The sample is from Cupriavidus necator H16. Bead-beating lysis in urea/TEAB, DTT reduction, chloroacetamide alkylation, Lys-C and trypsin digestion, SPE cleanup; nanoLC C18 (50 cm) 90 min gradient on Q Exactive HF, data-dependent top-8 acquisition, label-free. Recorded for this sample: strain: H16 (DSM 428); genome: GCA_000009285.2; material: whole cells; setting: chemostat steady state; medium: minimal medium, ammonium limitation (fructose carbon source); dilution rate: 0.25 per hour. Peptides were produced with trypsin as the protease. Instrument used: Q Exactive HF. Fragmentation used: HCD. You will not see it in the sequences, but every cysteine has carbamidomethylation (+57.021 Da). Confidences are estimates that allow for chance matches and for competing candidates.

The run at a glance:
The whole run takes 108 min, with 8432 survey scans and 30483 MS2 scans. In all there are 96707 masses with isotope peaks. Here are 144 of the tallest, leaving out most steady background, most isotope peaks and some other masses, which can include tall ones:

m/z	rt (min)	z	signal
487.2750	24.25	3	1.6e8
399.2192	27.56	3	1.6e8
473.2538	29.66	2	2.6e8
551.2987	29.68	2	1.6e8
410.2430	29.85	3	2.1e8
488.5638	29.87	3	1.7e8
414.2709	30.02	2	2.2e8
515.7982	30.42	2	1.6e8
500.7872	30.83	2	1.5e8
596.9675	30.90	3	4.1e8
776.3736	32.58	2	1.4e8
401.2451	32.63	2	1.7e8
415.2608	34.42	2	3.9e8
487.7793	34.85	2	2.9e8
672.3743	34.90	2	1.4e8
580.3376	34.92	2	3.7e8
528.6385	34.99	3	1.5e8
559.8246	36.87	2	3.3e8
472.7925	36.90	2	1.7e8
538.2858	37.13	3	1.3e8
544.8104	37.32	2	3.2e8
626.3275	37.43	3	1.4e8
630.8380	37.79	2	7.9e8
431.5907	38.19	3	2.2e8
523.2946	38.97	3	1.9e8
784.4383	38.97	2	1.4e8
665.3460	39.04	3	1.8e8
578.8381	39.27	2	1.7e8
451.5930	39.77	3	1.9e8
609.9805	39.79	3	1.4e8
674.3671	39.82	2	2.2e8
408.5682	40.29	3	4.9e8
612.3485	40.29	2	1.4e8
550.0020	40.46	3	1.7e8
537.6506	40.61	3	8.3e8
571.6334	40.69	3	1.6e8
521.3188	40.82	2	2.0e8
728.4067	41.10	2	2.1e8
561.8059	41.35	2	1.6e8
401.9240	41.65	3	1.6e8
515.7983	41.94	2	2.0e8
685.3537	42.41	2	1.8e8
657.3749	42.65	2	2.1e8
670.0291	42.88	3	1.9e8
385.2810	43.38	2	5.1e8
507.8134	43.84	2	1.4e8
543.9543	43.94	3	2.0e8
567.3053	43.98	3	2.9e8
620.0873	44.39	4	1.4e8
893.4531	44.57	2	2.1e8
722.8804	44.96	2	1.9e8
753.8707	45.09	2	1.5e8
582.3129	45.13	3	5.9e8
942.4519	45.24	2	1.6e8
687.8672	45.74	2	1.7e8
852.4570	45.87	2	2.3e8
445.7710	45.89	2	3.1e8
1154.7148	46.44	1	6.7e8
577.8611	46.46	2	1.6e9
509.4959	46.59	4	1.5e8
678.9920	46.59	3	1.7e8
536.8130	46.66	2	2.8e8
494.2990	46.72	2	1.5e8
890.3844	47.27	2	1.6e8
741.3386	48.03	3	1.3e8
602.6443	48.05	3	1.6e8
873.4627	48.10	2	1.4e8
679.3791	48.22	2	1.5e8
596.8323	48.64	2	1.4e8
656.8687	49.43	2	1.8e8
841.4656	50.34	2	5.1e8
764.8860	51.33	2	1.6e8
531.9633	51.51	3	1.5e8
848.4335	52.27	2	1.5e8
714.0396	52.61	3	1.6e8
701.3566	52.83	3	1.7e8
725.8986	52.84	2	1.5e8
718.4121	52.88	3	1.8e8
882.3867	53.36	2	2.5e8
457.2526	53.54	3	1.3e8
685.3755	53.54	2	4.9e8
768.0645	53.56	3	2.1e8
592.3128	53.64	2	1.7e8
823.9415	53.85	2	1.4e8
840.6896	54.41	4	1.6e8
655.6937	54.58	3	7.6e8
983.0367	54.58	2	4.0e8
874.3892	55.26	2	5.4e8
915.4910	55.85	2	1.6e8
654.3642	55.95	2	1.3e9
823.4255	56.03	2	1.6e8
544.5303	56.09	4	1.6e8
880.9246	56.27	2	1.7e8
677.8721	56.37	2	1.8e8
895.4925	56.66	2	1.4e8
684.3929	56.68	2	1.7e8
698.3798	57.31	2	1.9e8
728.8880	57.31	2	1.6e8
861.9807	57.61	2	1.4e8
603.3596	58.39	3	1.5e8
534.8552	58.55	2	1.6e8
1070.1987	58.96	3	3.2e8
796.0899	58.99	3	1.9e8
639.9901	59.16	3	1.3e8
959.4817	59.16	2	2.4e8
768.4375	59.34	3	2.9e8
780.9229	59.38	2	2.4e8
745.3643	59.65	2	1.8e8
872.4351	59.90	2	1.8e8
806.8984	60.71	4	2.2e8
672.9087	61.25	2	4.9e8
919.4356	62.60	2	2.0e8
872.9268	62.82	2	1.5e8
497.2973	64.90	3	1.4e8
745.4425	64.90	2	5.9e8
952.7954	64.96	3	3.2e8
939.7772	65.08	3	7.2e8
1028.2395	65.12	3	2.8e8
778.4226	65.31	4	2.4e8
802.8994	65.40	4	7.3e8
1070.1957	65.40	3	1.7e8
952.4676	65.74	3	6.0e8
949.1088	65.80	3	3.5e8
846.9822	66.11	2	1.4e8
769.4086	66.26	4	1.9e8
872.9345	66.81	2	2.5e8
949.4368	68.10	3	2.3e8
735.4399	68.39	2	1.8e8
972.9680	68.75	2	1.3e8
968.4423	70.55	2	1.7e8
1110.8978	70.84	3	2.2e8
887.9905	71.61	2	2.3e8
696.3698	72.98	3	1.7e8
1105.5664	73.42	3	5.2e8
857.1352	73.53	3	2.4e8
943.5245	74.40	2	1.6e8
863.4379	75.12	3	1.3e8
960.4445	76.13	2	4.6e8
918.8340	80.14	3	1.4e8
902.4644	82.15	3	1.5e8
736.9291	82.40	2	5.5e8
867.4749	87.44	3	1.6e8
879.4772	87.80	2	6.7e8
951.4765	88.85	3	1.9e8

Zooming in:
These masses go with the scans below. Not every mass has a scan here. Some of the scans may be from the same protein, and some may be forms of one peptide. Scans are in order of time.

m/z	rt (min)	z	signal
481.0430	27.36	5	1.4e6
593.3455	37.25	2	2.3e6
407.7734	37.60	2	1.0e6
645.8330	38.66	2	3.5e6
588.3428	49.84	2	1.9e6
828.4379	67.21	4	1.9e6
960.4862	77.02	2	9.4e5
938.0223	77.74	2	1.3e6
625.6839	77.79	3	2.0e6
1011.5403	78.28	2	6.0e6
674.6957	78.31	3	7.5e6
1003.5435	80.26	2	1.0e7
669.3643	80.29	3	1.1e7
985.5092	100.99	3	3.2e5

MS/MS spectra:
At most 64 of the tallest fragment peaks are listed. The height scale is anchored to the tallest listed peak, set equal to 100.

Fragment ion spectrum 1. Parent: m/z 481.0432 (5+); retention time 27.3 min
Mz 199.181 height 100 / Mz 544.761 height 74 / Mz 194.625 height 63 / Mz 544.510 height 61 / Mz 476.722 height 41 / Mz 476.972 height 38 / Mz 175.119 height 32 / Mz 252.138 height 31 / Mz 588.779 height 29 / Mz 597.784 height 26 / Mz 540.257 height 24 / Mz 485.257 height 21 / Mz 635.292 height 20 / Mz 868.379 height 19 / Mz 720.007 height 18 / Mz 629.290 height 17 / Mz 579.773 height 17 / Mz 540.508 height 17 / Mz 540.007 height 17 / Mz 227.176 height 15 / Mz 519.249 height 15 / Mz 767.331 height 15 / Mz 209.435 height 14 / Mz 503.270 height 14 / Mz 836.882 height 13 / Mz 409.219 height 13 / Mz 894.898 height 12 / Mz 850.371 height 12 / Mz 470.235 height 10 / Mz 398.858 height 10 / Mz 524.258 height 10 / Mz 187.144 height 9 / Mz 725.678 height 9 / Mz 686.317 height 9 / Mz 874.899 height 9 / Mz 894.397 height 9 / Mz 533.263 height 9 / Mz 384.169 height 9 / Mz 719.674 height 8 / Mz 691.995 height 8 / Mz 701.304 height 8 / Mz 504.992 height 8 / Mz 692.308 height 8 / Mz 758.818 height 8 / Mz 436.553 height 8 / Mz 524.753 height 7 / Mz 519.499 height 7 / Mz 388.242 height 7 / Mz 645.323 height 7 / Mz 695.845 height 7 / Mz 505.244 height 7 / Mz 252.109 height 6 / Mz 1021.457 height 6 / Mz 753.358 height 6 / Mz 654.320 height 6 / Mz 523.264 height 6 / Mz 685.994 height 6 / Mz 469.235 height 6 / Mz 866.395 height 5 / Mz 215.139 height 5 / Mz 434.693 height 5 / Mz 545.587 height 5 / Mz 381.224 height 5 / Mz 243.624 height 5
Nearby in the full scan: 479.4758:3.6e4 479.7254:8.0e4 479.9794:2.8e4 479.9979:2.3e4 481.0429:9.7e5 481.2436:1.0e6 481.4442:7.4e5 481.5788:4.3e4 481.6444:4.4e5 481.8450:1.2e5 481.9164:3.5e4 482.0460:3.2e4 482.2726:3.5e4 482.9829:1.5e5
Explained peaks: none
Call: no confident match

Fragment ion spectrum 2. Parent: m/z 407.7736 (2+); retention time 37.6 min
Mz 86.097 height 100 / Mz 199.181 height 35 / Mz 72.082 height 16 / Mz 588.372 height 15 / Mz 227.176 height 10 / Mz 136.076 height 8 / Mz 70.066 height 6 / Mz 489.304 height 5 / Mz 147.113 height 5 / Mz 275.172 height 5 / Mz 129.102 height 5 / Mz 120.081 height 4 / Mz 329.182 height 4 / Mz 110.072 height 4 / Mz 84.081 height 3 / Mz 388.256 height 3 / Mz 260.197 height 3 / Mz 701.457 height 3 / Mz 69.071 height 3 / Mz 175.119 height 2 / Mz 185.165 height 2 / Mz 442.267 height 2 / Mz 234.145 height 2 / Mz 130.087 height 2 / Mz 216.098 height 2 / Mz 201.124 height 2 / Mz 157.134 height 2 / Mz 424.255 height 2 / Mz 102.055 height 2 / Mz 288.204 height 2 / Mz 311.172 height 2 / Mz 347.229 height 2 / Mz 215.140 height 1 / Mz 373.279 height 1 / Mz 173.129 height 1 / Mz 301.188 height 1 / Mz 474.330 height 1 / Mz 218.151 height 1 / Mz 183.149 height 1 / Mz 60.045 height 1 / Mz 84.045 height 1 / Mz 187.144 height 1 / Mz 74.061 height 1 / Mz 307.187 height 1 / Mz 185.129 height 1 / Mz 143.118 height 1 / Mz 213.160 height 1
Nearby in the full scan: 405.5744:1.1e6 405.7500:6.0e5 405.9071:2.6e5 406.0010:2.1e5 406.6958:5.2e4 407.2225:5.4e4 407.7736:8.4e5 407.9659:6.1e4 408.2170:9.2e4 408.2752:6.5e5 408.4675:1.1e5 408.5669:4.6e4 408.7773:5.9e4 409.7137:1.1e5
Explained peaks: 86.097 -> Imm-L/I, 199.181 -> a2, 588.372 -> y5, 227.176 -> b2, 147.113 -> y1, 129.102 -> y1-H2O, 329.182 -> int. LNT, 84.081 -> Imm-K-NH3, 260.197 -> y2, 701.457 -> y6, 442.267 -> b4, 130.087 -> y1-NH3, 216.098 -> int. NT, 424.255 -> b4-H2O, 311.172 -> int. LNT-H2O, 215.140 -> int. TL, 373.279 -> y3, 474.330 -> y4, 187.144 -> int. TL-CO, 74.061 -> Imm-T
Call: ILNTLLK (uncertain, 60%); else LLVTLGAK (outside chance, 30%)
The fragments do not clearly separate these candidates.
From: Pyruvate dehydrogenase E1 component (pdhA, Q59097), if the peptide is right

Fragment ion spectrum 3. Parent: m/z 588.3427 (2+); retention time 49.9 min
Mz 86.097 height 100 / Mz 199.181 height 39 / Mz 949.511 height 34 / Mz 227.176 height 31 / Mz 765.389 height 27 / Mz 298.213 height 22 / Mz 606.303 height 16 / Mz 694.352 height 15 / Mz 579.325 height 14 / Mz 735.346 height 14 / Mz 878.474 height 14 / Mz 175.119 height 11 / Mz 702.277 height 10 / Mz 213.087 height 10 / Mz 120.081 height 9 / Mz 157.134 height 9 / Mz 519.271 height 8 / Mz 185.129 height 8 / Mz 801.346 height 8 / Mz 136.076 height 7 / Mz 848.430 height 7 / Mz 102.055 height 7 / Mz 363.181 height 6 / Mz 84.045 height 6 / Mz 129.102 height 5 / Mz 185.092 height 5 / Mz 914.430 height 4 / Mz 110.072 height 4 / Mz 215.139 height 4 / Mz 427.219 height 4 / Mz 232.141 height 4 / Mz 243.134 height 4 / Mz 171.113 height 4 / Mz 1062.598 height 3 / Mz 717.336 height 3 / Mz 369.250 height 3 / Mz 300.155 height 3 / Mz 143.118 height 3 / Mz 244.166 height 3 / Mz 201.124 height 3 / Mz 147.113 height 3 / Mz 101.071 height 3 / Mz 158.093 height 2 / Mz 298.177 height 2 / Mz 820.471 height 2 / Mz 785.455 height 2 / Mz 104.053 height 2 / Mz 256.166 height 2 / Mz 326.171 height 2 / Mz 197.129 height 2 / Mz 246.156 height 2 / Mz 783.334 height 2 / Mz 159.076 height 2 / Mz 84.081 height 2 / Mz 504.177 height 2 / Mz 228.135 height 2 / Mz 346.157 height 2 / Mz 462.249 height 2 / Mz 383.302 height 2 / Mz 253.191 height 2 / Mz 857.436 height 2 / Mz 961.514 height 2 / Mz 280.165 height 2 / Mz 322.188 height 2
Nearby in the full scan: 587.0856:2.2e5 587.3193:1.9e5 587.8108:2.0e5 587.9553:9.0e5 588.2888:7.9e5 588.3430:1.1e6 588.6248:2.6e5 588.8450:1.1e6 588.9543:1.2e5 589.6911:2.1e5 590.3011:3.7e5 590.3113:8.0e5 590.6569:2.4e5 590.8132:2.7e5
Explained peaks: 86.097 -> Imm-L/I, 199.181 -> a2, 949.511 -> y9, 227.176 -> b2, 765.389 -> y7, 298.213 -> b3, 694.352 -> y6, 579.325 -> y5, 878.474 -> y8, 175.119 -> y1, 120.081 -> Imm-F, 157.134 -> int. LA-CO, 185.129 -> int. LA, 1062.598 -> y10, 369.250 -> int. LALA, 300.155 -> int. LAD, 201.124 -> int. TV, 158.093 -> y1-NH3, 256.166 -> int. ALA, 159.076 -> int. GT, 322.188 -> y2
Call: ILALADGTVFR (secure, 99%)
From: Carbamoyl phosphate synthase small chain (carA, Q0K8X8)

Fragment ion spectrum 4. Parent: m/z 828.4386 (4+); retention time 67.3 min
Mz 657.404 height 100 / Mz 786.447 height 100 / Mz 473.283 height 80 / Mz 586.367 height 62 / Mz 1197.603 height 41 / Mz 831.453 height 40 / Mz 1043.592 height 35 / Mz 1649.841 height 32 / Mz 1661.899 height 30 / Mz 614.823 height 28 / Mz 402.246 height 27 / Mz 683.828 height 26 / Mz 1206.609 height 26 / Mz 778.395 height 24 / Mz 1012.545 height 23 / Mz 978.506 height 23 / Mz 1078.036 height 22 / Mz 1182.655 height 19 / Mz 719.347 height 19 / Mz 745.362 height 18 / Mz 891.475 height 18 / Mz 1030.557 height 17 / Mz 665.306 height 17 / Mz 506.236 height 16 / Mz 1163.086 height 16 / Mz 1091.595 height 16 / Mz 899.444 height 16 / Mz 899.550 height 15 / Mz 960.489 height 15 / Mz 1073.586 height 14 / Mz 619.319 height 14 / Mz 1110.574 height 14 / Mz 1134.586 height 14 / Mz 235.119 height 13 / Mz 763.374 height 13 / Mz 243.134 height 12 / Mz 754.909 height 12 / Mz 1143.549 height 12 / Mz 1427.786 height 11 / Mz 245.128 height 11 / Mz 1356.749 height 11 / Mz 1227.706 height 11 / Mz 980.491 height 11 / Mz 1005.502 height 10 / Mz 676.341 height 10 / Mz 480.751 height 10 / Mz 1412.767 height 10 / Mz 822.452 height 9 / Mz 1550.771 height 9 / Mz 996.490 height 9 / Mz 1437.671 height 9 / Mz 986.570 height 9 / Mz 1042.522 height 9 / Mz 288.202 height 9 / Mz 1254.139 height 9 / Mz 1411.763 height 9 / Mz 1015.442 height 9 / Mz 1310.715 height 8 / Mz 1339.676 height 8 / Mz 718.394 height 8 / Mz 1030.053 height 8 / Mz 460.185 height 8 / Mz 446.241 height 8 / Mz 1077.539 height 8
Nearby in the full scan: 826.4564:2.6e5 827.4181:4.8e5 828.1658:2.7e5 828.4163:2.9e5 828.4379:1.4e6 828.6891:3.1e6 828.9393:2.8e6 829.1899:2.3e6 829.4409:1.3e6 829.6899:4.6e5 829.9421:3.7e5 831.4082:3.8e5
Explained peaks: 657.404 -> y6, 786.447 -> y7, 473.283 -> y4, 586.367 -> y5, 1197.603 -> b23-H2O++, 831.453 -> y16++, 1043.592 -> y10, 1649.841 -> b15, 1661.899 -> y16, 402.246 -> y3, 683.828 -> b12++, 1206.609 -> b23++, 778.395 -> b7, 978.506 -> b9, 1078.036 -> b20++, 719.347 -> b13++, 891.475 -> b8, 1030.557 -> y20++, 665.306 -> b6, 506.236 -> int. PHAEA, 1163.086 -> b22++, 1091.595 -> b10, 960.489 -> b9-H2O, 1073.586 -> b10-H2O, 619.319 -> int. PHAEAL, 1110.574 -> y21++, 1134.586 -> b21++, 235.119 -> int. PH, 243.134 -> int. LE, 1427.786 -> y14, 1356.749 -> y13, 1227.706 -> y12, 480.751 -> b9-H2O++, 822.452 -> y16-H2O++, 1550.771 -> b14, 986.570 -> y9, 1042.522 -> b19++, 288.202 -> y2, 1254.139 -> b24-H2O++, 460.185 -> int. ICDA, 446.241 -> b8++
Call: MPIADHILSICDALVPHAEALGSLEALANIR (secure, 99%)
From: Putative glutamate--cysteine ligase 2 (H16_A3627, Q0K5N7)

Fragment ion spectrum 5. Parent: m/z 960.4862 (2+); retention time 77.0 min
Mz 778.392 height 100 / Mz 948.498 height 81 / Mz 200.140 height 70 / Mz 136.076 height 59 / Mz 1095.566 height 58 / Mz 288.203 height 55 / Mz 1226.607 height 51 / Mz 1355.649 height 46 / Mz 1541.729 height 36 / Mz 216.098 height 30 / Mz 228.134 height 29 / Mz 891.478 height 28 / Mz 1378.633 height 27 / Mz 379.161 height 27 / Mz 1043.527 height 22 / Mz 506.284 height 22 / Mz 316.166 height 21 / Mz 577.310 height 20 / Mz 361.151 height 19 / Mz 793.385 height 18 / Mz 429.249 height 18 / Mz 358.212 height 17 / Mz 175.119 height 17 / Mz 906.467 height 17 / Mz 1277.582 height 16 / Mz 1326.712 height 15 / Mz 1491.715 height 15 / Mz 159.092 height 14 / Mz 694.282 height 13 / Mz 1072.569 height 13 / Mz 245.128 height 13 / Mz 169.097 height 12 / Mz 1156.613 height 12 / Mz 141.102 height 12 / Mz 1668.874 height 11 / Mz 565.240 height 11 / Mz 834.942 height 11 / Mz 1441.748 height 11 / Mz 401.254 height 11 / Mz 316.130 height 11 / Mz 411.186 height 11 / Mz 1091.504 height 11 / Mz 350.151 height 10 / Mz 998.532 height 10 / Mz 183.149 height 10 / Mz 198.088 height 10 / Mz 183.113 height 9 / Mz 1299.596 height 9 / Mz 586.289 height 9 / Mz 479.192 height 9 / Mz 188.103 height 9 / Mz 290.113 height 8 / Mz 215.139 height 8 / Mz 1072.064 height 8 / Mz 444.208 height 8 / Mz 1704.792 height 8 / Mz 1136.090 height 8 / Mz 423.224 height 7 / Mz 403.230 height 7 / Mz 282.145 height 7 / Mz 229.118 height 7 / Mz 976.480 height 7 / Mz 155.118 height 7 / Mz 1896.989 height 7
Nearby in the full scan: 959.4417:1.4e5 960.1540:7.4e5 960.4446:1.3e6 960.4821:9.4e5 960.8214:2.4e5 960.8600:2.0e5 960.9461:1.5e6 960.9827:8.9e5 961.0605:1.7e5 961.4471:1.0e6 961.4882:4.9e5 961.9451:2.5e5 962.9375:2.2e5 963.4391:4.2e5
Explained peaks: 136.076 -> Imm-Y, 1378.633 -> y11, 316.166 -> b3, 429.249 -> b4, 1277.582 -> y10, 1491.715 -> y12, 159.092 -> Imm-W, 169.097 -> b2, 141.102 -> a2, 401.254 -> a4, 1091.504 -> y9, 586.289 -> y4, 423.224 -> y3, 976.480 -> y8
Call: APFLLTWDAFTAYFEK (secure, 99%)
From: Putative glutamate--cysteine ligase 2 (H16_A3627, Q0K5N7)
Likely also present: NTYWEMFGLPMFDLR/2 at m/z 960.45, with 175.119 -> y1, 216.098 -> b2, 288.203 -> y2, 379.161 -> b3, 403.230 -> y3, 565.240 -> b4, 694.282 -> b5, 778.392 -> y6, 891.478 -> y7, 948.498 -> y8, 1095.566 -> y9, 1226.607 -> y10, 1355.649 -> y11, 1541.729 -> y12, 1704.792 -> y13

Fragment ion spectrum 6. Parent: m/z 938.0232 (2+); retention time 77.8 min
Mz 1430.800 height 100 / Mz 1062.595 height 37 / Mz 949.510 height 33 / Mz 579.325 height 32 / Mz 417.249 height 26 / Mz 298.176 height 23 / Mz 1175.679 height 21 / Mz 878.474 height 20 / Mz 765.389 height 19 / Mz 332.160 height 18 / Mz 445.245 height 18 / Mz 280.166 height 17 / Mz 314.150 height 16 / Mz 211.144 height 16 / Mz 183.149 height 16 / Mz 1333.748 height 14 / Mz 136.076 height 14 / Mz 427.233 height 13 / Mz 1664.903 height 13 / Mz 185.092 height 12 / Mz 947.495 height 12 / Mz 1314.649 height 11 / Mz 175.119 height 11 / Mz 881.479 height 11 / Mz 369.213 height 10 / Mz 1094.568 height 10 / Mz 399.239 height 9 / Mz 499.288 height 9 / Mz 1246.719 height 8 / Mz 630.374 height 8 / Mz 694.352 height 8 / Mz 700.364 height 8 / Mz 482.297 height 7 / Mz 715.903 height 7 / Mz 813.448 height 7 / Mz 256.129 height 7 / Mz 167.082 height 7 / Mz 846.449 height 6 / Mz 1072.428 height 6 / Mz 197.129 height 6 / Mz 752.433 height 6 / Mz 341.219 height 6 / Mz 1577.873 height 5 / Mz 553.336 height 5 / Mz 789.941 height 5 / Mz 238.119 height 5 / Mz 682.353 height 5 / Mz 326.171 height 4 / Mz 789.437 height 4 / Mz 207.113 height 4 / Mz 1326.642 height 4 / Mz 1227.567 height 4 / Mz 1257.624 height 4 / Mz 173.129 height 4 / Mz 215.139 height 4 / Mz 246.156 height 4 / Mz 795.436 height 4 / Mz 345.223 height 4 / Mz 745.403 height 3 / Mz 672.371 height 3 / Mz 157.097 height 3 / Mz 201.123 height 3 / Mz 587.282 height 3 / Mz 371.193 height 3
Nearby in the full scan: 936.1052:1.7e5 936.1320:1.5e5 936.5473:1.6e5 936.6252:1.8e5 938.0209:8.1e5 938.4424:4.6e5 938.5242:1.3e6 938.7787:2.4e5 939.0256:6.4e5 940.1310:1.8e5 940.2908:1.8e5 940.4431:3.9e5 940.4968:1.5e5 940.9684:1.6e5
Against scan 3, this peptide measures about 699.36 Da heavier. The peaks in common include scan 3's y1, y5, y6, y7, y8, y9 and y10.
Explained peaks: 1430.800 -> y14, 1062.595 -> y10, 949.510 -> y9, 579.325 -> y5, 417.249 -> a4, 298.176 -> b3, 1175.679 -> y11, 878.474 -> y8, 765.389 -> y7, 332.160 -> int. PSF, 445.245 -> b4, 280.166 -> b3-H2O, 314.150 -> int. PSF-H2O, 211.144 -> b2, 183.149 -> a2, 1333.748 -> y13, 427.233 -> b4-H2O, 1664.903 -> y16, 185.092 -> int. PS, 175.119 -> y1, 881.479 -> y17++, 369.213 -> int. PSAI, 1246.719 -> y12, 694.352 -> y6, 700.364 -> b7, 482.297 -> int. PSAIL, 715.903 -> y14++, 813.448 -> b8, 256.129 -> int. PSA, 167.082 -> int. PS-H2O, 1577.873 -> y15, 553.336 -> int. PSAILA, 789.941 -> y15++ 13C, 238.119 -> int. PSA-H2O, 682.353 -> b7-H2O, 789.437 -> y15++, 173.129 -> int. TV-CO, 795.436 -> b8-H2O, 672.371 -> a7, 157.097 -> int. PS-CO, 201.123 -> int. TV, 587.282 -> int. PSFPSA, 371.193 -> int. ALAD
Call: LPSFPSAILALADGTVFR (secure, 99%)
From: Carbamoyl phosphate synthase small chain (carA, Q0K8X8)

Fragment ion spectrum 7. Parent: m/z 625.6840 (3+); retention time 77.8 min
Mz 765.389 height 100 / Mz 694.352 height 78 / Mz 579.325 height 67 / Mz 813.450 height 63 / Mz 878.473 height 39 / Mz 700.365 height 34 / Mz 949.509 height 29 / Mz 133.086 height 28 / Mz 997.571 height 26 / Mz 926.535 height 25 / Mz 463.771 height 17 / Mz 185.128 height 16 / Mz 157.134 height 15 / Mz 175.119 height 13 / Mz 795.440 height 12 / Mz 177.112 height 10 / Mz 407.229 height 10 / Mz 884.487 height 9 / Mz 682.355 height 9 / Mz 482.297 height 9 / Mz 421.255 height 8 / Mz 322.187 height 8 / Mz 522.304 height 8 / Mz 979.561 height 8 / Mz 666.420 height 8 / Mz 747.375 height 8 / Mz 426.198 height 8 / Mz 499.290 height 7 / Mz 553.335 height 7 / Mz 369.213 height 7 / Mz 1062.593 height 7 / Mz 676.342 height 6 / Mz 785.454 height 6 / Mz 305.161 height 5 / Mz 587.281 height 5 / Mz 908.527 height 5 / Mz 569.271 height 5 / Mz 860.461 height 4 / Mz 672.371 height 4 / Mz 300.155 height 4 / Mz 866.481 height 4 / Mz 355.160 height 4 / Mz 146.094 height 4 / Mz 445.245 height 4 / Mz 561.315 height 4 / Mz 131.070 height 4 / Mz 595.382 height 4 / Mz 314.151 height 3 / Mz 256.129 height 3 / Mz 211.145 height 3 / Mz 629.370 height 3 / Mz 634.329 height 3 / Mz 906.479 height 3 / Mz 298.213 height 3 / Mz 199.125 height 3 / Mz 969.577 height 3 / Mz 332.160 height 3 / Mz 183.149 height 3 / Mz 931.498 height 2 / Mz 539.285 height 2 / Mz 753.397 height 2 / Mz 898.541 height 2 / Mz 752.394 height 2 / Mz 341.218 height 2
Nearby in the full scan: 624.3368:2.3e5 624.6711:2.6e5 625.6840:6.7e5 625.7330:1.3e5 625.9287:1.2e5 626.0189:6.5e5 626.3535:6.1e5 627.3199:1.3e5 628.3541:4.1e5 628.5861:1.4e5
Same neutral mass as scan 6, in a different charge state and at about the same time. Shared peaks include scan 6's b8, y1, y5, y6, y7, y8, y9 and y10.
Explained peaks: 765.389 -> y7, 694.352 -> y6, 579.325 -> y5, 813.450 -> b8, 878.473 -> y8, 700.365 -> b7, 949.509 -> y9, 997.571 -> b10, 926.535 -> b9, 185.128 -> int. AI, 157.134 -> int. AI-CO, 175.119 -> y1, 795.440 -> b8-H2O, 682.355 -> b7-H2O, 482.297 -> int. PSAIL, 421.255 -> y3, 322.187 -> y2, 522.304 -> y4, 979.561 -> b10-H2O, 747.375 -> y7-H2O, 553.335 -> int. PSAILA, 369.213 -> int. PSAI, 1062.593 -> y10, 676.342 -> y6-H2O, 785.454 -> a8, 305.161 -> y2-NH3, 587.281 -> int. PSFPSA, 908.527 -> b9-H2O, 860.461 -> y8-H2O, 672.371 -> a7, 300.155 -> int. LAD, 445.245 -> b4, 561.315 -> y5-H2O, 314.151 -> int. PSF-H2O, 256.129 -> int. PSA, 211.145 -> b2, 298.213 -> int. AIL, 969.577 -> a10, 332.160 -> int. PSF, 183.149 -> a2, 931.498 -> y9-H2O, 898.541 -> a9
Call: LPSFPSAILALADGTVFR (secure, 99%)
From: Carbamoyl phosphate synthase small chain (carA, Q0K8X8)

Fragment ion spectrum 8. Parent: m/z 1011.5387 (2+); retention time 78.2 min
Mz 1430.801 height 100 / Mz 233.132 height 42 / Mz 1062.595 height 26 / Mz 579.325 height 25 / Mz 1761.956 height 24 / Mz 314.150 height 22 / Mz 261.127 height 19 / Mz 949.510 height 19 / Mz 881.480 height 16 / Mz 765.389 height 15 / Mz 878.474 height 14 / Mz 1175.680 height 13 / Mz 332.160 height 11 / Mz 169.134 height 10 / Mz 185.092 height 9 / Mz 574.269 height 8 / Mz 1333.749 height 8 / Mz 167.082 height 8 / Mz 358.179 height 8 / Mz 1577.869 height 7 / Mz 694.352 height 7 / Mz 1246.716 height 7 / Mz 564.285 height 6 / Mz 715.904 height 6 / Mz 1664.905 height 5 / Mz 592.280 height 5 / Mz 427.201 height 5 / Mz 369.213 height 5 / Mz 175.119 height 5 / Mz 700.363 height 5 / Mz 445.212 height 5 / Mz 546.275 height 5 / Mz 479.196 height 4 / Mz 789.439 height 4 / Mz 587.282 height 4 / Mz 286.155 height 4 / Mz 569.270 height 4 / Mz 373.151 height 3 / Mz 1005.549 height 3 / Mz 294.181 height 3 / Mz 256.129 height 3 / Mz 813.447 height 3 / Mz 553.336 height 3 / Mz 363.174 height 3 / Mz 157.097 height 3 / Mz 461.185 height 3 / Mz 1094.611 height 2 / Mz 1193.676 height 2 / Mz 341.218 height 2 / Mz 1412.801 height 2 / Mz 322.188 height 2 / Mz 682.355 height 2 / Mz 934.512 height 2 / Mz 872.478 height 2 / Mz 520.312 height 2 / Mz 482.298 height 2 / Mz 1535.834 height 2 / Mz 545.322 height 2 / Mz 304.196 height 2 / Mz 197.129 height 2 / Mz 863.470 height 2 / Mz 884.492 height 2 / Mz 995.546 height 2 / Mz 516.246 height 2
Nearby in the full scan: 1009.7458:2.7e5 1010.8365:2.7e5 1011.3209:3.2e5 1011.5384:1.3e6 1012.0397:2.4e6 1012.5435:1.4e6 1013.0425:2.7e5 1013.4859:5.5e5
Against scan 6, this peptide measures about 147.03 Da heavier. Recurring here: scan 6's y12, y13, y14, y14++, y15, y15++, y16 and y17++. Moved by the same mass: that scan's b2 to 358.179 (b3 here), b3 to 445.212 (b4 here), b4 to 592.280 (b5 here).
Explained peaks: 1430.801 -> y14, 233.132 -> a2, 1062.595 -> y10, 579.325 -> y5, 1761.956 -> y17, 314.150 -> int. PSF-H2O, 261.127 -> b2, 949.510 -> y9, 881.480 -> y17++, 765.389 -> y7, 878.474 -> y8, 1175.680 -> y11, 332.160 -> int. PSF, 185.092 -> int. PS, 574.269 -> b5-H2O, 1333.749 -> y13, 167.082 -> int. PS-H2O, 358.179 -> b3, 1577.869 -> y15, 694.352 -> y6, 1246.716 -> y12, 564.285 -> a5, 715.904 -> y14++, 1664.905 -> y16, 592.280 -> b5, 427.201 -> b4-H2O, 369.213 -> int. PSAI, 175.119 -> y1, 445.212 -> b4, 789.439 -> y15++, 587.282 -> int. PSFPSA, 294.181 -> b3-CH4SO, 256.129 -> int. PSA, 553.336 -> int. PSAILA, 157.097 -> int. PS-CO, 1412.801 -> y14-H2O, 322.188 -> y2, 872.478 -> y17-H2O++, 482.298 -> int. PSAIL, 197.129 -> b2-CH4SO, 516.246 -> int. PSFPS
Call: M[Oxidation]LPSFPSAILALADGTVFR (secure, 99%)
From: Carbamoyl phosphate synthase small chain (carA, Q0K8X8)

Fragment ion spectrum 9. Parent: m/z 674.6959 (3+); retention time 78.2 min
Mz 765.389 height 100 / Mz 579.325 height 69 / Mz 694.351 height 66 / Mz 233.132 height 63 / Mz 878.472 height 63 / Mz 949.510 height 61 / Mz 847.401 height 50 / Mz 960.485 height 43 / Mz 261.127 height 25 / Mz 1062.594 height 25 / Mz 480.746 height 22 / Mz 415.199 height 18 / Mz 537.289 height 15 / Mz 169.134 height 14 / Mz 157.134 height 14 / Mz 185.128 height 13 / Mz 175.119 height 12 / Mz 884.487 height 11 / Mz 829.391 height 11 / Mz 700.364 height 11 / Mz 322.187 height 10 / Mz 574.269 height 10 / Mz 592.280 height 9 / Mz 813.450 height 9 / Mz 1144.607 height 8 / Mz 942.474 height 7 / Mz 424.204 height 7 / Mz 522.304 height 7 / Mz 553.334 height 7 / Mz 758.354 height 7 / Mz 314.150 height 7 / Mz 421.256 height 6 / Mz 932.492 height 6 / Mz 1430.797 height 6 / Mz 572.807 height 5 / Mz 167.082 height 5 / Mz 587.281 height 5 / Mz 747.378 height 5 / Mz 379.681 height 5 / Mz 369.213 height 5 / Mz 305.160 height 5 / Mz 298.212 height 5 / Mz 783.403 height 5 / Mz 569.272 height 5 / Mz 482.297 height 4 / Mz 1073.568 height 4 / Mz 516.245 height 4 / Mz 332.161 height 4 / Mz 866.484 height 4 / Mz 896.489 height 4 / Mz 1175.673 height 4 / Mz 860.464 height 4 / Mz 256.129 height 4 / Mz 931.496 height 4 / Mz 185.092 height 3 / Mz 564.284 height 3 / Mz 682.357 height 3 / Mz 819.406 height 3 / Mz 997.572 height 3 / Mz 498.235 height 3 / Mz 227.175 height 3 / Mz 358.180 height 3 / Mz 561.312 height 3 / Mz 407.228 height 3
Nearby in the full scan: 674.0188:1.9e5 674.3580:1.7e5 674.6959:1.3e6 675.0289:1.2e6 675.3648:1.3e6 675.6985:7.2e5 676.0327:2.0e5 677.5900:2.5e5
Same neutral mass as scan 8, at another charge and at about the same time. The peaks in common include scan 8's y5, y6, y7, y8, y9, y10, y11 and y14.
Explained peaks: 765.389 -> y7, 579.325 -> y5, 694.351 -> y6, 233.132 -> a2, 878.472 -> y8, 949.510 -> y9, 847.401 -> b8, 960.485 -> b9, 261.127 -> b2, 1062.594 -> y10, 157.134 -> int. AI-CO, 185.128 -> int. AI, 175.119 -> y1, 829.391 -> b8-H2O, 322.187 -> y2, 574.269 -> b5-H2O, 592.280 -> b5, 1144.607 -> b11, 942.474 -> b9-H2O, 522.304 -> y4, 553.334 -> int. PSAILA, 758.354 -> b7-H2O, 314.150 -> int. PSF-H2O, 421.256 -> y3, 932.492 -> y9-NH3, 1430.797 -> y14, 167.082 -> int. PS-H2O, 587.281 -> int. PSFPSA, 747.378 -> y7-H2O, 369.213 -> int. PSAI, 305.160 -> y2-NH3, 298.212 -> int. AIL, 783.403 -> b8-CH4SO, 482.297 -> int. PSAIL, 1073.568 -> b10, 516.245 -> int. PSFPS, 332.161 -> int. PSF, 896.489 -> b9-CH4SO, 1175.673 -> y11, 860.464 -> y8-H2O, 256.129 -> int. PSA, 931.496 -> y9-H2O, 185.092 -> int. PS, 564.284 -> a5, 819.406 -> a8, 227.175 -> int. IL, 358.180 -> b3, 561.312 -> y5-H2O
Call: M[Oxidation]LPSFPSAILALADGTVFR (secure, 99%)
From: Carbamoyl phosphate synthase small chain (carA, Q0K8X8)

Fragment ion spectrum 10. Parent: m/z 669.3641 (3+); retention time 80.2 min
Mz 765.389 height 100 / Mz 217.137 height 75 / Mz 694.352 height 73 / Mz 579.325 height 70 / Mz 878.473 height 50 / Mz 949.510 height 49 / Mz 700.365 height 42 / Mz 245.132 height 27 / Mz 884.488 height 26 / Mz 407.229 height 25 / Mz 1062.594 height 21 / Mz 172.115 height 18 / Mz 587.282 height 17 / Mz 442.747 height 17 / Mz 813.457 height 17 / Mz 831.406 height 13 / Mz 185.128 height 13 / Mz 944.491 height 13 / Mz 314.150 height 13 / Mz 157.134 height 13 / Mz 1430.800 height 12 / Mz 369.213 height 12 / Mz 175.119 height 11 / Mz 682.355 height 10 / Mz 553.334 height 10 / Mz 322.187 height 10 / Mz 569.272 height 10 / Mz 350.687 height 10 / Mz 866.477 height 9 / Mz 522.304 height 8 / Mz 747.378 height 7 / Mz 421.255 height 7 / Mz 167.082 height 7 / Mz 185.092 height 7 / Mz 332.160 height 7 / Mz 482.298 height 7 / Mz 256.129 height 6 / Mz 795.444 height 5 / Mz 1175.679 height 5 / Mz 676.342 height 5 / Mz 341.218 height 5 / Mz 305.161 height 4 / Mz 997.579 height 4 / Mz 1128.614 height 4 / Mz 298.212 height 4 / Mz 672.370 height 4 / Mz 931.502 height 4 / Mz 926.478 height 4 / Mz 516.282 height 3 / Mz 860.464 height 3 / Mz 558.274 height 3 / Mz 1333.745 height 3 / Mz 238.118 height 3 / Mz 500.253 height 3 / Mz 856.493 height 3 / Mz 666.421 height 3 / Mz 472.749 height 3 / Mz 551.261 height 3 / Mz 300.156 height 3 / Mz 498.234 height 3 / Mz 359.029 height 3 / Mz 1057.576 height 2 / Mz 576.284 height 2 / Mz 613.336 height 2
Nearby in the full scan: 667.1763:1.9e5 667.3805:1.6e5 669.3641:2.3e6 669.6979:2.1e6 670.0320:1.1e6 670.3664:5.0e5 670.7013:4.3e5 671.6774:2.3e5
Compared with scan 8, the neutral mass is about 15.99 Da lighter. Recurring here: that scan's y6, y7, y8, y9, y10, y11, y13 and y14. Shifted by that mass: scan 8's b2 to 245.132, b5 to 576.284.
Explained peaks: 765.389 -> y7, 217.137 -> a2, 694.352 -> y6, 579.325 -> y5, 878.473 -> y8, 949.510 -> y9, 245.132 -> b2, 1062.594 -> y10, 587.282 -> int. PSFPSA, 831.406 -> b8, 185.128 -> int. AI, 944.491 -> b9, 314.150 -> int. PSF-H2O, 157.134 -> int. AI-CO, 1430.800 -> y14, 369.213 -> int. PSAI, 175.119 -> y1, 553.334 -> int. PSAILA, 322.187 -> y2, 522.304 -> y4, 747.378 -> y7-H2O, 421.255 -> y3, 167.082 -> int. PS-H2O, 185.092 -> int. PS, 332.160 -> int. PSF, 482.298 -> int. PSAIL, 256.129 -> int. PSA, 1175.679 -> y11, 676.342 -> y6-H2O, 305.161 -> y2-NH3, 1128.614 -> b11, 298.212 -> int. AIL, 931.502 -> y9-H2O, 926.478 -> b9-H2O, 860.464 -> y8-H2O, 558.274 -> b5-H2O, 1333.745 -> y13, 238.118 -> int. PSA-H2O, 300.156 -> int. LAD, 1057.576 -> b10, 576.284 -> b5
Call: MLPSFPSAILALADGTVFR (secure, 98%)
From: Carbamoyl phosphate synthase small chain (carA, Q0K8X8)

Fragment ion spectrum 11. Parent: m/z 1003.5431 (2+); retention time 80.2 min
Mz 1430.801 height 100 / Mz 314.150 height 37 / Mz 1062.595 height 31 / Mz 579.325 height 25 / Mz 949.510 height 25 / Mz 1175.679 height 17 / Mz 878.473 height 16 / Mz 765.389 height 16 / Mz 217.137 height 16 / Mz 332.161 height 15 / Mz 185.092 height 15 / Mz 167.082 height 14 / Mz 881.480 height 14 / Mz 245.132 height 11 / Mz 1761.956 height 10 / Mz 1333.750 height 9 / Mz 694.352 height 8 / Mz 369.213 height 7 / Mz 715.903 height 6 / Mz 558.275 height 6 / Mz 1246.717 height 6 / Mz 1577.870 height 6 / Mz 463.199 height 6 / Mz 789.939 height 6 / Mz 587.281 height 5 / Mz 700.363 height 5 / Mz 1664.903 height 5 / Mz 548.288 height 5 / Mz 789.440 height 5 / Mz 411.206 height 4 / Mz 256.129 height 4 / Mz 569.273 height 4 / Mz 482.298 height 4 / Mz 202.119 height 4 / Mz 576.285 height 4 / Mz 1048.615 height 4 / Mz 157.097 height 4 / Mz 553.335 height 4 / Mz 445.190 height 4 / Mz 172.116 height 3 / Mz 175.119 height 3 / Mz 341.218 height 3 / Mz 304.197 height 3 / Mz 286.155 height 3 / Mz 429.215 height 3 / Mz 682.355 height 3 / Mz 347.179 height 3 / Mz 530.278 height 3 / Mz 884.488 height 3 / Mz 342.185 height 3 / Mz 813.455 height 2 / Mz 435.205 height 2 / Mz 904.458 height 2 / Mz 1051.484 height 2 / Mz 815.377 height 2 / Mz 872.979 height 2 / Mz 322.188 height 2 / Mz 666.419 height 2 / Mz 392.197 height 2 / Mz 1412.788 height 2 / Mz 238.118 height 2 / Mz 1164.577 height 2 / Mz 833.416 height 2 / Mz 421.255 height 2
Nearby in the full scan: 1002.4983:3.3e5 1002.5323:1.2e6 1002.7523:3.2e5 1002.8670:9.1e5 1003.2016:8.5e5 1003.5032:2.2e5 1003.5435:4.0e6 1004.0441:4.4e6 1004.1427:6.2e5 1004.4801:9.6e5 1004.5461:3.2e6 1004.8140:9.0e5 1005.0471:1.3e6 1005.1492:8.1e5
Same neutral mass as scan 10, in a different charge state and at about the same time. Shared peaks include that scan's y6, y7, y8, y9, y10, y11, y13 and y14.
Explained peaks: 1430.801 -> y14, 314.150 -> int. PSF-H2O, 1062.595 -> y10, 579.325 -> y5, 949.510 -> y9, 1175.679 -> y11, 878.473 -> y8, 765.389 -> y7, 217.137 -> a2, 332.161 -> int. PSF, 185.092 -> int. PS, 167.082 -> int. PS-H2O, 881.480 -> y17++, 245.132 -> b2, 1761.956 -> y17, 1333.750 -> y13, 694.352 -> y6, 369.213 -> int. PSAI, 715.903 -> y14++, 558.275 -> b5-H2O, 1246.717 -> y12, 1577.870 -> y15, 789.939 -> y15++ 13C, 587.281 -> int. PSFPSA, 1664.903 -> y16, 548.288 -> a5, 789.440 -> y15++, 411.206 -> b4-H2O, 256.129 -> int. PSA, 482.298 -> int. PSAIL, 576.285 -> b5, 157.097 -> int. PS-CO, 553.335 -> int. PSAILA, 175.119 -> y1, 429.215 -> b4, 342.185 -> b3, 322.188 -> y2, 1412.788 -> y14-H2O, 238.118 -> int. PSA-H2O, 421.255 -> y3
Call: MLPSFPSAILALADGTVFR (secure, 99%)
From: Carbamoyl phosphate synthase small chain (carA, Q0K8X8)

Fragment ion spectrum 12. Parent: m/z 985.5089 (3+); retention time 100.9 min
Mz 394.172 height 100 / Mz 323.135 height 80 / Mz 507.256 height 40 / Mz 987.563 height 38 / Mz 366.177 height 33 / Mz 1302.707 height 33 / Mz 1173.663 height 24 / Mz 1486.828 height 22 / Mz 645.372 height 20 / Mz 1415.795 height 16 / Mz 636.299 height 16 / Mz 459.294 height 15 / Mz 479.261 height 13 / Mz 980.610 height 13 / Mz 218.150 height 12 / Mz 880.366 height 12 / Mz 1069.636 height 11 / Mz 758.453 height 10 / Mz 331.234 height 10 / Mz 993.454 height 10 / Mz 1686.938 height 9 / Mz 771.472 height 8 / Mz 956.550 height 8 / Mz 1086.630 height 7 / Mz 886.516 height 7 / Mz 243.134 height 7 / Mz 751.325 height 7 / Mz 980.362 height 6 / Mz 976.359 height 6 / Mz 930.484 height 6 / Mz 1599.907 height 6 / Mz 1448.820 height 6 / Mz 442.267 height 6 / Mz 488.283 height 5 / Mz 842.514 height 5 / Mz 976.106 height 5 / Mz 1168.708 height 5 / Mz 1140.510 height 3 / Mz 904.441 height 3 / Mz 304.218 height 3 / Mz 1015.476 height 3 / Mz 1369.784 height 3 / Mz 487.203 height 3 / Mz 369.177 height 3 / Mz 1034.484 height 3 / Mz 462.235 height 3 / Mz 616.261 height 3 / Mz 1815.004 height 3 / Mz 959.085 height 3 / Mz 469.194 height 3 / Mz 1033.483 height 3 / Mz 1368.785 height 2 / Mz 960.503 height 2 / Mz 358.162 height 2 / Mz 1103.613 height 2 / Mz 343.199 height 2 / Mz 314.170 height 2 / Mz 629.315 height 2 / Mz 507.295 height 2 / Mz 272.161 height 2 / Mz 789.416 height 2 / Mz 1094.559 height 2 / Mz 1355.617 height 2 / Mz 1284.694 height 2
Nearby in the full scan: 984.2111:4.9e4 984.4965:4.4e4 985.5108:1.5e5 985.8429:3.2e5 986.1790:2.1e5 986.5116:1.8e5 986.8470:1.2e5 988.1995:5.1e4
Explained peaks: 394.172 -> b4, 323.135 -> b3, 507.256 -> b5, 987.563 -> y8, 366.177 -> a4, 1302.707 -> y11, 1173.663 -> y10, 1486.828 -> y13, 645.372 -> y5, 1415.795 -> y12, 636.299 -> b6, 459.294 -> y4, 479.261 -> a5, 218.150 -> y2, 880.366 -> b8, 758.453 -> y6, 331.234 -> y3, 993.454 -> b9, 1686.938 -> y15, 1086.630 -> y9, 886.516 -> y7, 243.134 -> int. LE, 751.325 -> b7, 1599.907 -> y14, 442.267 -> y4-NH3, 1140.510 -> b10, 487.203 -> int. LEDE, 1815.004 -> y16, 358.162 -> int. LED, 343.199 -> int. TQL, 314.170 -> int. ALE, 272.161 -> int. SLA, 1355.617 -> b12, 1284.694 -> y11-H2O
Call: [Gln->pyro-Glu]-QPNALEDELFQSLAIESVTQLWQLAK (secure, 99%)
From: DUF2813 domain-containing protein (PHG151, Q7WXI3)

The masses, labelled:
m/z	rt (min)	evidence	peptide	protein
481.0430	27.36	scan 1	unknown	-
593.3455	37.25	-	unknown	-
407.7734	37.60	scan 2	ILNTLLK (uncertain)	pdhA, if the peptide is right
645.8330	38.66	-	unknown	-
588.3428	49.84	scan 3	ILALADGTVFR	carA
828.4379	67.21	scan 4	MPIADHILSICDALVPHAEALGSLEALANIR	H16_A3627
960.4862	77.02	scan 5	APFLLTWDAFTAYFEK	H16_A3627
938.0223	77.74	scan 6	LPSFPSAILALADGTVFR	carA
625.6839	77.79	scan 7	LPSFPSAILALADGTVFR	carA
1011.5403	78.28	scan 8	M[Oxidation]LPSFPSAILALADGTVFR	carA
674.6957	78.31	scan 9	M[Oxidation]LPSFPSAILALADGTVFR	carA
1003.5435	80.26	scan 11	MLPSFPSAILALADGTVFR	carA
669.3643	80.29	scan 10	MLPSFPSAILALADGTVFR	carA
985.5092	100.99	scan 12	[Gln->pyro-Glu]-QPNALEDELFQSLAIESVTQLWQLAK	PHG151

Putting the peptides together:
- Scans 3, 6, 7, 8, 9, 10 and 11: 3 peptides of Carbamoyl phosphate synthase small chain (carA, Q0K8X8). These scans cover residues 1-19 of its 378 residues.
- Scans 4 and 5: 2 peptides of Putative glutamate--cysteine ligase 2 (H16_A3627, Q0K5N7). These scans cover residues 195-210 and 305-335 of its 371 residues.